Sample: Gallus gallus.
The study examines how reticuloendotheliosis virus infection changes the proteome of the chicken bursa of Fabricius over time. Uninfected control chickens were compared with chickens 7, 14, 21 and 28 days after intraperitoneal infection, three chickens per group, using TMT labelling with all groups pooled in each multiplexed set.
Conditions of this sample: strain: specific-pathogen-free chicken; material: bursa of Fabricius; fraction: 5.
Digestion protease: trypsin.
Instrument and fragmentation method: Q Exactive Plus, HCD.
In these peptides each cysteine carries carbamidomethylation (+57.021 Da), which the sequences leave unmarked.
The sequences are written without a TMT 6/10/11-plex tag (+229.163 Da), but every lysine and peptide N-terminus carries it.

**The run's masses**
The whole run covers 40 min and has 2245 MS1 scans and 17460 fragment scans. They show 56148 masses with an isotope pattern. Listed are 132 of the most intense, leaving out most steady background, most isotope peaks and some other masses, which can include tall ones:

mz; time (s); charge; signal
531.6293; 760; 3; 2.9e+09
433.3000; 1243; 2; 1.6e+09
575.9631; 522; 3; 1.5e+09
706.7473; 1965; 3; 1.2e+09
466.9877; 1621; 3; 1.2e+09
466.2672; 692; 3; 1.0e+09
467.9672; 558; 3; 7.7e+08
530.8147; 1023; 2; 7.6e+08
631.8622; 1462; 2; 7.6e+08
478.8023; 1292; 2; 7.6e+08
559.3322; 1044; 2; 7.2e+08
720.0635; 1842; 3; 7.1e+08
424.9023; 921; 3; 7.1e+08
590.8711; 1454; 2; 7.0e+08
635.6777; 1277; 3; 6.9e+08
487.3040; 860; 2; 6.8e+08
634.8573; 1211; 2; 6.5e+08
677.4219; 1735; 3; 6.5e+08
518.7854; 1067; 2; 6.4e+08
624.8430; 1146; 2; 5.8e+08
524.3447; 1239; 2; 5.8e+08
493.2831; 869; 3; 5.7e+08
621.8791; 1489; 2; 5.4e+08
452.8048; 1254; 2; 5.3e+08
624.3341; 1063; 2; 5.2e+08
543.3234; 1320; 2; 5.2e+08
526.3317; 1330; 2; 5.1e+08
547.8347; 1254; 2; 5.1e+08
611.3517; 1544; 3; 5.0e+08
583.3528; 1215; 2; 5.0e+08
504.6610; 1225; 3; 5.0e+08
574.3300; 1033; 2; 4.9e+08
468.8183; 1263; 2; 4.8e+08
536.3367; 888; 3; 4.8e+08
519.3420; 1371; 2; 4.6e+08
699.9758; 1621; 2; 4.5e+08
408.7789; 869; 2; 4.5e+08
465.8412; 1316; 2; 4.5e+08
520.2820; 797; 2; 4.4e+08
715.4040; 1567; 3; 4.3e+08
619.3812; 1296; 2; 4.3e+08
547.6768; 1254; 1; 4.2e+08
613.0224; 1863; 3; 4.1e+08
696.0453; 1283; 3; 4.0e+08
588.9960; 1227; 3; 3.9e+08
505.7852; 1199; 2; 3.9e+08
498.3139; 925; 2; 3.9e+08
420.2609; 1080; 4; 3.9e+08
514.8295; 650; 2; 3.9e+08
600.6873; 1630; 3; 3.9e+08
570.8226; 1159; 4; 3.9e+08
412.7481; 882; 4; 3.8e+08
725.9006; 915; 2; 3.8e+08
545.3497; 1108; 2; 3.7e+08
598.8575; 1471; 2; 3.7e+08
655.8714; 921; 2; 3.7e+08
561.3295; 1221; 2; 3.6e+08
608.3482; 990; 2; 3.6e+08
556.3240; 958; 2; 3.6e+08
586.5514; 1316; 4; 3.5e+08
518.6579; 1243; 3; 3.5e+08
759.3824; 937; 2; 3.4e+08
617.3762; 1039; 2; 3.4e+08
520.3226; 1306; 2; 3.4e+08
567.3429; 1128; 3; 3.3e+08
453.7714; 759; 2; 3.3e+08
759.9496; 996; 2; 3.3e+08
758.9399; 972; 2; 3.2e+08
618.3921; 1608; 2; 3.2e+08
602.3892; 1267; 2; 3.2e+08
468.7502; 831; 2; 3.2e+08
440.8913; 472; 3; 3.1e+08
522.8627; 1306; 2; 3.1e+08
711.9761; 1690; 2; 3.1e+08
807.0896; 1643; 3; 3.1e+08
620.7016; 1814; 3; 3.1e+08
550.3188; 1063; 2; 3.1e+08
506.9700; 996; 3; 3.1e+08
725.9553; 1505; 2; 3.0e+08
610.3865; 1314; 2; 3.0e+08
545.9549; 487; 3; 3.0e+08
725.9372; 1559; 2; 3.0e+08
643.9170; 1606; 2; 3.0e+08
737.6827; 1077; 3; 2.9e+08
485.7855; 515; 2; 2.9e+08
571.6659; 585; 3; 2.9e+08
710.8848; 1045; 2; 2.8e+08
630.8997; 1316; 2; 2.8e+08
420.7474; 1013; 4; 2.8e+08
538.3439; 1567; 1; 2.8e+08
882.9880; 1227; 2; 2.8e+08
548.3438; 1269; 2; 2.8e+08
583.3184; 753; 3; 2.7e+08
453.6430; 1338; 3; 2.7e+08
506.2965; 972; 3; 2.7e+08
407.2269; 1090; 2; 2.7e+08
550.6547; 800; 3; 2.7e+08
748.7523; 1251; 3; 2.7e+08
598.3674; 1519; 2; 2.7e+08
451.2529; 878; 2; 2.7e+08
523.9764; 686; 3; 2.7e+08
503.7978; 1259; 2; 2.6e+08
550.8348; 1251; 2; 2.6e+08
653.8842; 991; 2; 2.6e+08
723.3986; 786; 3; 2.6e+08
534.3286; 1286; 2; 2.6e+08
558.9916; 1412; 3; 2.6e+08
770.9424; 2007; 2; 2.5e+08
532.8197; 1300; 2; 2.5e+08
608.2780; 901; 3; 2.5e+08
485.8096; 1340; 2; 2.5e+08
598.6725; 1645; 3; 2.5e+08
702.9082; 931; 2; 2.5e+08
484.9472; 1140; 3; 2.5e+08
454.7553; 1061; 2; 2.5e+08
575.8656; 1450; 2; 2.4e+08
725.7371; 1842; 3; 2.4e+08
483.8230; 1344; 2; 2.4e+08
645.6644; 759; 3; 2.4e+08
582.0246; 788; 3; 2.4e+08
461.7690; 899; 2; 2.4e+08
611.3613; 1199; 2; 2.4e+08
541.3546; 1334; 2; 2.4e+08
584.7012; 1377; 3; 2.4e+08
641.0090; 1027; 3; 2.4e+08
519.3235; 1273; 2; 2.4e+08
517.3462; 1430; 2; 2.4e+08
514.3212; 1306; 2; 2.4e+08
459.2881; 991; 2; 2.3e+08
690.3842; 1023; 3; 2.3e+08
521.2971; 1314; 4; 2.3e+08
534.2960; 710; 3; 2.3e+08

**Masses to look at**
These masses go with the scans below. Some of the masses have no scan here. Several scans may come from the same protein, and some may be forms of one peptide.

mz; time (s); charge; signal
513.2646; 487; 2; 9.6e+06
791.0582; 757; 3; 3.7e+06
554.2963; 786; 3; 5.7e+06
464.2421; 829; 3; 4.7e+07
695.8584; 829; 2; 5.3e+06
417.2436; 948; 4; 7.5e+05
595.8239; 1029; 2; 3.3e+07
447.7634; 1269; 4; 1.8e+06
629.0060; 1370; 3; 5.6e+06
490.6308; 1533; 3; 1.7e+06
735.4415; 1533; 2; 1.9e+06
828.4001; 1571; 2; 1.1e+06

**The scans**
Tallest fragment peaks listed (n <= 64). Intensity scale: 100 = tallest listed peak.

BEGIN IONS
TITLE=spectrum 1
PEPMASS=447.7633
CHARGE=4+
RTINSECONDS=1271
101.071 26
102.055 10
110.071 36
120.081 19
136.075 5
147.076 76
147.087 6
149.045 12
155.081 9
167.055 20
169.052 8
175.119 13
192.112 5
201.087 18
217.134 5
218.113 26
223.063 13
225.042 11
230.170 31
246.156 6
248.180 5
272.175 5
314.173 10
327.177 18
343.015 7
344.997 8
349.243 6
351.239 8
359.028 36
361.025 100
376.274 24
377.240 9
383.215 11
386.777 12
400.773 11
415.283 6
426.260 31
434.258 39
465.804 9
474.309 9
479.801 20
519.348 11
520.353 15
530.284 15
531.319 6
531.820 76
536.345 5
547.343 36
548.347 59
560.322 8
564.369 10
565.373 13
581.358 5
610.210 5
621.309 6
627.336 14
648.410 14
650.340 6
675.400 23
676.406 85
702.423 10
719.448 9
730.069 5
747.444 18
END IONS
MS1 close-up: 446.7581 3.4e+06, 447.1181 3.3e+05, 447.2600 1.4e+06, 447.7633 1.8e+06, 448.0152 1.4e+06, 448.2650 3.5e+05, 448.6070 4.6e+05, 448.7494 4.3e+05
Candidate: KNVFDVPFHAR, probability 99%
Source protein: Milk fat globule EGF and factor V/VIII domain containing (MFGE8, E1C0K5)
Interpreted peaks: imm. H = 110.07, imm. F = 120.08, y1 = 175.12, y3^2+ = 192.11, intact tag = 230.17, y2 = 246.16, y5^2+ = 314.17, b2^2+ = 351.24, y3 = 383.22, b3^2+ = 400.77, b4^2+ = 474.31, y4 = 530.28, b5^2+ = 531.82, b6^2+ = 581.36, y5 = 627.34

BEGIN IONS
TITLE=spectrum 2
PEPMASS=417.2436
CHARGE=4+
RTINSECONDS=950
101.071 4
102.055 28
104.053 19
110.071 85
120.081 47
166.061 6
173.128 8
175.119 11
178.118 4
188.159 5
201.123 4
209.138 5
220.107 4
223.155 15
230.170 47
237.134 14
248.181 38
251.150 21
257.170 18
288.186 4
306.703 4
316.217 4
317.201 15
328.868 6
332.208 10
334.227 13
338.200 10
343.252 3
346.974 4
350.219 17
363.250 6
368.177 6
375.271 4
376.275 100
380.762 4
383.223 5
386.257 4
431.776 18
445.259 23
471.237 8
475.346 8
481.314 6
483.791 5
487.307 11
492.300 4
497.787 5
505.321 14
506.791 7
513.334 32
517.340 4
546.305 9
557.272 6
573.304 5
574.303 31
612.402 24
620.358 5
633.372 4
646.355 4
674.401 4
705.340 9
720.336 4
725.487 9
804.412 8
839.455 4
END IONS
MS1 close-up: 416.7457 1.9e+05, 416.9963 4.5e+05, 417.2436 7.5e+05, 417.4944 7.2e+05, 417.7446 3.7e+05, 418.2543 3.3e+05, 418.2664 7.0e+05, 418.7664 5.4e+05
Candidate: SQEMVHLVHK, probability 99%
Source protein: CD44 antigen (CD44, A0A8V1A8P7)
Interpreted peaks: imm. Q = 101.07, imm. E = 102.06, imm. M = 104.05, imm. H = 110.07, internal VH-CO = 209.14, internal HL-CO = 223.16, intact tag = 230.17, internal VH = 237.13, internal HL = 251.15, y2^2+ = 257.17, y5^3+ = 288.19, y3^2+ = 306.70, b1 = 317.20, internal VHL = 350.22, y4^2+ = 363.25, internal MVH = 368.18, y1 = 376.28, y5^2+ = 431.78, b2 = 445.26, b6^2+ = 471.24, y6^2+ = 481.31, y2 = 513.33, a3 = 546.31, b3-NH3 = 557.27, b3 = 574.30, y3 = 612.40, b4 = 705.34, y4 = 725.49, b5 = 804.41

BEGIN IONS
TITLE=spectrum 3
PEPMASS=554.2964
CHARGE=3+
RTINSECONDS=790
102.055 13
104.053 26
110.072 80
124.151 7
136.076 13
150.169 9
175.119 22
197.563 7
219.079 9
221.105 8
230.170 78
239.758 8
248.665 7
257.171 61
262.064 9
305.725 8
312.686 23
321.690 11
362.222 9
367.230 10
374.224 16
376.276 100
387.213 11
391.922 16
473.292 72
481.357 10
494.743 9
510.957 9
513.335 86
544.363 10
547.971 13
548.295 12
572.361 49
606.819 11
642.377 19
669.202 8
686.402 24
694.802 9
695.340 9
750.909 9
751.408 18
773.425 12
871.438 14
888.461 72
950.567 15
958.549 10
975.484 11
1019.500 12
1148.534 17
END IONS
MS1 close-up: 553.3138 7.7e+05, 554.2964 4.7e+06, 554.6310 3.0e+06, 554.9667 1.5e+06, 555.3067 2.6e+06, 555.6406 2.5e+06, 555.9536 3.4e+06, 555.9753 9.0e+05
Candidate: GSVVNSDMEHK, probability 99%
Source protein: Fetuin B (FETUB, A0A8V0YUY5)
Interpreted peaks: imm. E = 102.06, imm. M = 104.05, imm. H = 110.07, intact tag = 230.17, y2^2+ = 257.17, y3-H2O^2+ = 312.69, y3^2+ = 321.69, b2 = 374.22, y1 = 376.28, y4^2+ = 387.21, b3 = 473.29, y2 = 513.34, a4 = 544.36, parent-H2O^3+ = 548.30, b4 = 572.36, y3 = 642.38, b5 = 686.40, b7-NH3 = 871.44, b7 = 888.46, y6 = 975.48, b8 = 1019.50, b9 = 1148.53

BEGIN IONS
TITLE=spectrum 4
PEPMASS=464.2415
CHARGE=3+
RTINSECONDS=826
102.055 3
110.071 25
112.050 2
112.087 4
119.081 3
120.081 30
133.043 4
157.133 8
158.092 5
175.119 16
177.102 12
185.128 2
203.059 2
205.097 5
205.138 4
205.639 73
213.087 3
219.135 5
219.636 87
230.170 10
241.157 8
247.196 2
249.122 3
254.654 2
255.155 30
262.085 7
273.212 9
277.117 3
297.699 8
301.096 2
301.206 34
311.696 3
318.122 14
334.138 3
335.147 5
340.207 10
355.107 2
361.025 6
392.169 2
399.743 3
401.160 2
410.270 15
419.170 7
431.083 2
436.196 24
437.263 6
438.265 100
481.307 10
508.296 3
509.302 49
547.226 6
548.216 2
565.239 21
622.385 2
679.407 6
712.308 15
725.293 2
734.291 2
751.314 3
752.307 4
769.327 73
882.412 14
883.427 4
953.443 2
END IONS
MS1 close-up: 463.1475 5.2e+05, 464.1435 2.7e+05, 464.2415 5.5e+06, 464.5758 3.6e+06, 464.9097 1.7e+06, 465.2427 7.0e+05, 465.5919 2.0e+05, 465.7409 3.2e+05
Candidate: AHALGFETCR, probability 99%
Source protein: CD44 antigen (CD44, A0A8V1A8P7)
Interpreted peaks: imm. E = 102.06, imm. H = 110.07, imm. R-NH3 = 112.09, imm. F = 120.08, imm. C(cam) = 133.04, internal AL-CO = 157.13, y1-NH3 = 158.09, y1 = 175.12, internal GF-CO = 177.10, internal AL = 185.13, internal GF = 205.10, b2^2+ = 219.64, intact tag = 230.17, internal FE-CO = 249.12, b3^2+ = 255.16, internal TC = 262.09, a1 = 273.21, internal FE = 277.12, b1 = 301.21, b4^2+ = 311.70, y2-NH3 = 318.12, internal GFE = 334.14, y2 = 335.15, b5^2+ = 340.21, a2 = 410.27, y3-NH3 = 419.17, y3 = 436.20, b2 = 438.27, a3 = 481.31, b3 = 509.30, y4-H2O = 547.23, y4-NH3 = 548.22, y4 = 565.24, b4 = 622.39, b5 = 679.41, y5 = 712.31, y6-H2O = 751.31, y6-NH3 = 752.31, y6 = 769.33, y7 = 882.41, y8 = 953.44

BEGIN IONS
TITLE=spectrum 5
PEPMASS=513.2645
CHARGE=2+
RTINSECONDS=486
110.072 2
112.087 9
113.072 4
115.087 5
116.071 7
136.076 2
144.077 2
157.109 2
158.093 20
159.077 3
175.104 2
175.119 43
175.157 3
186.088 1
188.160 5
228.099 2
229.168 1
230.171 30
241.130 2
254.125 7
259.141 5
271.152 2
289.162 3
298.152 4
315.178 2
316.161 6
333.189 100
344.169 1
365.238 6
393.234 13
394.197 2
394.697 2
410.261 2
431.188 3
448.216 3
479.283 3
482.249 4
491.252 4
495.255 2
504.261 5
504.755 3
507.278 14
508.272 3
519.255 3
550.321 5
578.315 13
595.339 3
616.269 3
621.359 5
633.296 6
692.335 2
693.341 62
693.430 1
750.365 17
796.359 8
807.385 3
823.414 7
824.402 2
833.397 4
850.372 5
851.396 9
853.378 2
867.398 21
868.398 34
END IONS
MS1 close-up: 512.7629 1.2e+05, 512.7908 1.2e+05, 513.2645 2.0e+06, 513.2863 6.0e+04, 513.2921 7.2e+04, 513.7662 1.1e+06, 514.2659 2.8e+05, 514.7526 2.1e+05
Candidate: YNADGTR, probability 99%
Source protein: CD44 antigen (CD44, A0A8V1A8P7)
Interpreted peaks: imm. R-NH3 = 112.09, imm. Y = 136.08, y1-H2O = 157.11, y1-NH3 = 158.09, internal GT = 159.08, y1 = 175.12, internal NA = 186.09, intact tag = 230.17, y2-NH3 = 259.14, y3-H2O = 315.18, y3-NH3 = 316.16, y3 = 333.19, a1 = 365.24, b1 = 393.23, y4-NH3 = 431.19, y4 = 448.22, a2 = 479.28, parent-H2O^2+ = 504.26, parent-NH3^2+ = 504.76, b2 = 507.28, y5 = 519.26, a3 = 550.32, b3 = 578.32, y6-NH3 = 616.27, y6 = 633.30, b4 = 693.34, b5 = 750.37, b6-H2O = 833.40

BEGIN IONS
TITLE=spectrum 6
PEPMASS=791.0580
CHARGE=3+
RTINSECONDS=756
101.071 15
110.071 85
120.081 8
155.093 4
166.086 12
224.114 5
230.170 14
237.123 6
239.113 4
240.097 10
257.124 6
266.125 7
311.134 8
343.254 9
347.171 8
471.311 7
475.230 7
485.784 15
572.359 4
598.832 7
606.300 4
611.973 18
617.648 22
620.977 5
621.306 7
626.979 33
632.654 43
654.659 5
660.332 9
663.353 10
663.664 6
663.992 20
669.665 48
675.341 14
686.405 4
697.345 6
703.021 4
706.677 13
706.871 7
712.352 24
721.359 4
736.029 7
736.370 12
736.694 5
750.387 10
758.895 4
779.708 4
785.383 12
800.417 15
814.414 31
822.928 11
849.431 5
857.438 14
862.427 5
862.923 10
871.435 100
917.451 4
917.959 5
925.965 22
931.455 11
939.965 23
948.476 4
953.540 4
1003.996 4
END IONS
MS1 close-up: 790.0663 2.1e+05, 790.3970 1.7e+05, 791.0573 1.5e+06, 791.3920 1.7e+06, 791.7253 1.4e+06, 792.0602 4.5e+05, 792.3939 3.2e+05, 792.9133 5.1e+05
Candidate: LQTNQRPEESSQNHQQAF, probability 99%
Source protein: Fetuin B (FETUB, A0A8V0YUY5)
Interpreted peaks: imm. Q = 101.07, imm. H = 110.07, imm. F = 120.08, y1 = 166.09, intact tag = 230.17, y2 = 237.12, internal QQ = 257.12, internal HQ = 266.13, b1 = 343.25, y3-H2O = 347.17, b2 = 471.31, y4-H2O = 475.23, b6^2+ = 485.78, b3 = 572.36, b8^2+ = 598.83, b9^2+ = 663.35, b4 = 686.41, b10^2+ = 706.87, b11^2+ = 750.39, parent-NH3^3+ = 785.38, b12^2+ = 814.41, b13-H2O^2+ = 862.43, b13-NH3^2+ = 862.92, b13^2+ = 871.44, b14-NH3^2+ = 931.46, b14^2+ = 939.97, b6-NH3 = 953.54, b15^2+ = 1004.00

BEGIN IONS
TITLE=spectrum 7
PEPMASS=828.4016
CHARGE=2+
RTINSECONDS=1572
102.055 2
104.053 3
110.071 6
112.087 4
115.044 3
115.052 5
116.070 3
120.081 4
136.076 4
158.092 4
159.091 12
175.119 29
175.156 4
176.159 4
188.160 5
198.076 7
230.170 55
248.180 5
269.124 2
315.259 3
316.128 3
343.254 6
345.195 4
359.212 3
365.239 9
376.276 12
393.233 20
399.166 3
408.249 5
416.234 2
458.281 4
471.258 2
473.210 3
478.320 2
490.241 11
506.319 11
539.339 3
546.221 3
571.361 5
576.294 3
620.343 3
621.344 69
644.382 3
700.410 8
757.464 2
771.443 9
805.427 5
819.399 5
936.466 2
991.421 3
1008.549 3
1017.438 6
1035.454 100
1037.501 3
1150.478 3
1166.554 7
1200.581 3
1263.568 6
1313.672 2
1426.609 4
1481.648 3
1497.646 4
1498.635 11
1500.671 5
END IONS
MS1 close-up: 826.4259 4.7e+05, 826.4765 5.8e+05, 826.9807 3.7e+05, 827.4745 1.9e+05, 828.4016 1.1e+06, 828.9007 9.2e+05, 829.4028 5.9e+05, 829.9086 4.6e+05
Candidate: YLDPSMTEWER, probability 99%
Source protein: G-patch domain containing 1 (GPATCH1, A0A8V1A4T5)
Interpreted peaks: imm. E = 102.06, imm. M = 104.05, imm. R-NH3 = 112.09, imm. Y = 136.08, y1-NH3 = 158.09, imm. W = 159.09, y1 = 175.12, intact tag = 230.17, internal EW = 316.13, a1 = 365.24, b1 = 393.23, y3-NH3 = 473.21, a2 = 478.32, y3 = 490.24, b2 = 506.32, internal TEWE = 546.22, b3 = 621.34, b5 = 805.43, parent-H2O^2+ = 819.40, b6 = 936.47, y8-H2O = 1017.44, y8 = 1035.45, b7 = 1037.50, y9 = 1150.48, b8 = 1166.55, y10 = 1263.57

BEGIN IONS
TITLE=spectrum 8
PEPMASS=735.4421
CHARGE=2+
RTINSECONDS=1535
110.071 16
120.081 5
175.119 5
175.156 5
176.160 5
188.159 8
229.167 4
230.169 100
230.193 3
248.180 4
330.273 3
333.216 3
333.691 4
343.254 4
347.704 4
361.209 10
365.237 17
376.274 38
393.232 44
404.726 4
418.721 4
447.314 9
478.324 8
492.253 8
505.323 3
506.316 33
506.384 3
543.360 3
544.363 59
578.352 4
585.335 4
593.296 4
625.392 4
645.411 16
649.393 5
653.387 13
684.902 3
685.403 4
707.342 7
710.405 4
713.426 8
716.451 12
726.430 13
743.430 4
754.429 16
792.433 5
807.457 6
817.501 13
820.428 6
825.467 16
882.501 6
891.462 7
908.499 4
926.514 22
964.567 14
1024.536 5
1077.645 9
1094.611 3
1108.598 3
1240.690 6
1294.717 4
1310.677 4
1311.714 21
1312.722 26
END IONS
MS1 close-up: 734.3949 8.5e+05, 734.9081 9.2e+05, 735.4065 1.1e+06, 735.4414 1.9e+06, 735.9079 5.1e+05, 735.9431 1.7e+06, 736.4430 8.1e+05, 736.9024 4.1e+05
Candidate: YIFTATPAK, probability 99%
Source protein: Protease associated domain containing 1 (PRADC1, A0A8V0ZCA3)
Interpreted peaks: imm. F = 120.08, intact tag = 230.17, a1 = 365.24, y1 = 376.27, b1 = 393.23, y2 = 447.31, a2 = 478.32, b2 = 506.32, y3 = 544.36, a3 = 625.39, y4 = 645.41, b3 = 653.39, y5 = 716.45, parent-H2O^2+ = 726.43, b4 = 754.43, b5-H2O = 807.46, y6 = 817.50, b5 = 825.47, b6-H2O = 908.50, b6 = 926.51, y7 = 964.57, y8 = 1077.65, b8 = 1094.61

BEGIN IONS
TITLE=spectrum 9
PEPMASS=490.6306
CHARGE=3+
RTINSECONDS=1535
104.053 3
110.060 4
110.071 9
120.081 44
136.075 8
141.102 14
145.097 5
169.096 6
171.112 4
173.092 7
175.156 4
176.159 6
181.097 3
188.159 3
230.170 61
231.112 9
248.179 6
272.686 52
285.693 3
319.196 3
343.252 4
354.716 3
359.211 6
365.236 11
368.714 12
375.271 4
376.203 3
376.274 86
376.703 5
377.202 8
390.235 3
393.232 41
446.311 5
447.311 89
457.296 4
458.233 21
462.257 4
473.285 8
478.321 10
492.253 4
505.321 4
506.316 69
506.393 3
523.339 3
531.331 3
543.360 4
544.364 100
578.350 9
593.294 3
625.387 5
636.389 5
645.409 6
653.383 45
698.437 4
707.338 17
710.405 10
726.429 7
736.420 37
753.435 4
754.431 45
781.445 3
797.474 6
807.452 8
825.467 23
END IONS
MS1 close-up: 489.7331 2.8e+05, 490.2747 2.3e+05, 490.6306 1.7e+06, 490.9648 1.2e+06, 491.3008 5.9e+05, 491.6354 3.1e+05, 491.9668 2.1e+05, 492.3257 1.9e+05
Same neutral mass as scan 8, in a different charge state and at about the same time. Recurring here: scan 8's b2, b3, b4, b5, y1, y2, y3 and y4.
Candidate: YIFTATPAK, probability 99%
Source protein: Protease associated domain containing 1 (PRADC1, A0A8V0ZCA3)
Interpreted peaks: imm. F = 120.08, imm. Y = 136.08, internal PA-CO = 141.10, internal TA-CO = 145.10, internal PA = 169.10, internal TA = 173.09, intact tag = 230.17, y3^2+ = 272.69, a1 = 365.24, y1 = 376.27, b1 = 393.23, y2 = 447.31, a2 = 478.32, b2 = 506.32, y3 = 544.36, a3 = 625.39, y4 = 645.41, b3 = 653.38, y5-H2O = 698.44, b4-H2O = 736.42, b4 = 754.43, a5 = 797.47, b5-H2O = 807.45, b5 = 825.47

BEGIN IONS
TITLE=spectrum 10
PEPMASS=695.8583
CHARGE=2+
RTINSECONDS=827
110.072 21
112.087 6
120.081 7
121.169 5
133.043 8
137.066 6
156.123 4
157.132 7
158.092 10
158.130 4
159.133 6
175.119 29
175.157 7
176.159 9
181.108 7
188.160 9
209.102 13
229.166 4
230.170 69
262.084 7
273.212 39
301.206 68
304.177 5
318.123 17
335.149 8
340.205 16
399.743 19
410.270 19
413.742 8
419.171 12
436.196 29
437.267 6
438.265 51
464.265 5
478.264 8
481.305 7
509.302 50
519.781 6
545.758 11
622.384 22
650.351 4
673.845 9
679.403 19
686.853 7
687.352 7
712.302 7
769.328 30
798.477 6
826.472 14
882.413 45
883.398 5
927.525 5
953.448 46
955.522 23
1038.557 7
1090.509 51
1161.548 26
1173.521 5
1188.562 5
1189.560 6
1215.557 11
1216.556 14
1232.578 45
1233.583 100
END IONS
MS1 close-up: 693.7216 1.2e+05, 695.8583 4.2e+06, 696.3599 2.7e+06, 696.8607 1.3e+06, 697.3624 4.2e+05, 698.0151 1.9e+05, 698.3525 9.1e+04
The same neutral mass as scan 4, in a different charge state and at about the same time. The peaks in common include scan 4's b5^2+, y1, y2, y3, y5, y6, y7 and y8.
Candidate: AHALGFETCR, probability 99%
Source protein: CD44 antigen (CD44, A0A8V1A8P7)
Interpreted peaks: imm. H = 110.07, imm. R-NH3 = 112.09, imm. F = 120.08, imm. C(cam) = 133.04, y1-NH3 = 158.09, y1 = 175.12, internal HA-CO = 181.11, internal HA = 209.10, intact tag = 230.17, internal TC = 262.08, a1 = 273.21, b1 = 301.21, y2-NH3 = 318.12, y2 = 335.15, b5^2+ = 340.21, a2 = 410.27, b6^2+ = 413.74, y3-NH3 = 419.17, y3 = 436.20, b2 = 438.27, b7^2+ = 478.26, a3 = 481.31, b3 = 509.30, b8-H2O^2+ = 519.78, y9^2+ = 545.76, b4 = 622.38, b5 = 679.40, parent-H2O^2+ = 686.85, parent-H2O^2+ 13C = 687.35, y5 = 712.30, y6 = 769.33, a6 = 798.48, b6 = 826.47, y7 = 882.41, a7 = 927.53, y8 = 953.45, b7 = 955.52, b8-H2O = 1038.56, y9 = 1090.51

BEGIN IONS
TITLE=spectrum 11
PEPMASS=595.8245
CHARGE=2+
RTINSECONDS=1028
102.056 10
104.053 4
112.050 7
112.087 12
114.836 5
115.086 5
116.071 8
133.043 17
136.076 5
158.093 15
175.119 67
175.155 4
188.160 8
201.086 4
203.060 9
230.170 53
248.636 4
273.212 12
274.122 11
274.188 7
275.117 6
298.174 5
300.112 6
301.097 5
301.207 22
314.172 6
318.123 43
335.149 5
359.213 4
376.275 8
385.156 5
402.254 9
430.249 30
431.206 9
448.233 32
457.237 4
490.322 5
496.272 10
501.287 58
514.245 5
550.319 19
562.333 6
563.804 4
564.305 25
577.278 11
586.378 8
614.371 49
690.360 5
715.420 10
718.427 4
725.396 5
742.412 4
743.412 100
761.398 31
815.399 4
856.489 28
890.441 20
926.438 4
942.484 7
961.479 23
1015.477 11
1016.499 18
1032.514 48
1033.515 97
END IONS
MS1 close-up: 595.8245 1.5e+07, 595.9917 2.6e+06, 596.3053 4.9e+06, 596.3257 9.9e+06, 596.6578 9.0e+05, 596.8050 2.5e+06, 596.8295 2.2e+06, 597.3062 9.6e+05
Candidate: AEAIELCR, probability 99%
Source protein: CD44 antigen (CD44, A0A8V1A8P7)
Interpreted peaks: imm. E = 102.06, imm. R-NH3 = 112.09, imm. C(cam) = 133.04, y1-NH3 = 158.09, y1 = 175.12, internal EA = 201.09, intact tag = 230.17, a1 = 273.21, internal LC = 274.12, b1 = 301.21, internal EAI = 314.17, y2-NH3 = 318.12, y2 = 335.15, a2 = 402.25, b2 = 430.25, y3-NH3 = 431.21, y3 = 448.23, b3 = 501.29, y4 = 577.28, a4 = 586.38, b4 = 614.37, y5 = 690.36, a5 = 715.42, b5-H2O = 725.40, b5 = 743.41, y6 = 761.40, b6 = 856.49, y7 = 890.44

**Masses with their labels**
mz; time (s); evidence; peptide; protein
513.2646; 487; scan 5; YNADGTR; CD44
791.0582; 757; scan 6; LQTNQRPEESSQNHQQAF; FETUB
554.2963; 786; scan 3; GSVVNSDMEHK; FETUB
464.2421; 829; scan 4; AHALGFETCR; CD44
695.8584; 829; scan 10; AHALGFETCR; CD44
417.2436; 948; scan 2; SQEMVHLVHK; CD44
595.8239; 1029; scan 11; AEAIELCR; CD44
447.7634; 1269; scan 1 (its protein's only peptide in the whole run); KNVFDVPFHAR; MFGE8 (rests on one peptide)
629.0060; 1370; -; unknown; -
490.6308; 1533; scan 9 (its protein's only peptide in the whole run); YIFTATPAK; PRADC1 (rests on one peptide)
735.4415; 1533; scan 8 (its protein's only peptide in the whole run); YIFTATPAK; PRADC1 (rests on one peptide)
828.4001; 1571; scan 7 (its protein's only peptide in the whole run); YLDPSMTEWER; GPATCH1 (rests on one peptide)

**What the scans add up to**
- Scans 2, 4, 5, 10 and 11: 4 peptides of CD44 antigen (CD44, A0A8V1A8P7). These scans cover residues 47-54, 69-78, 157-163 and 1049-1058 of its 1089 residues.
- Scans 3 and 6: 2 peptides of Fetuin B (FETUB, A0A8V0YUY5). These scans cover residues 253-263 and 285-302 of its 411 residues.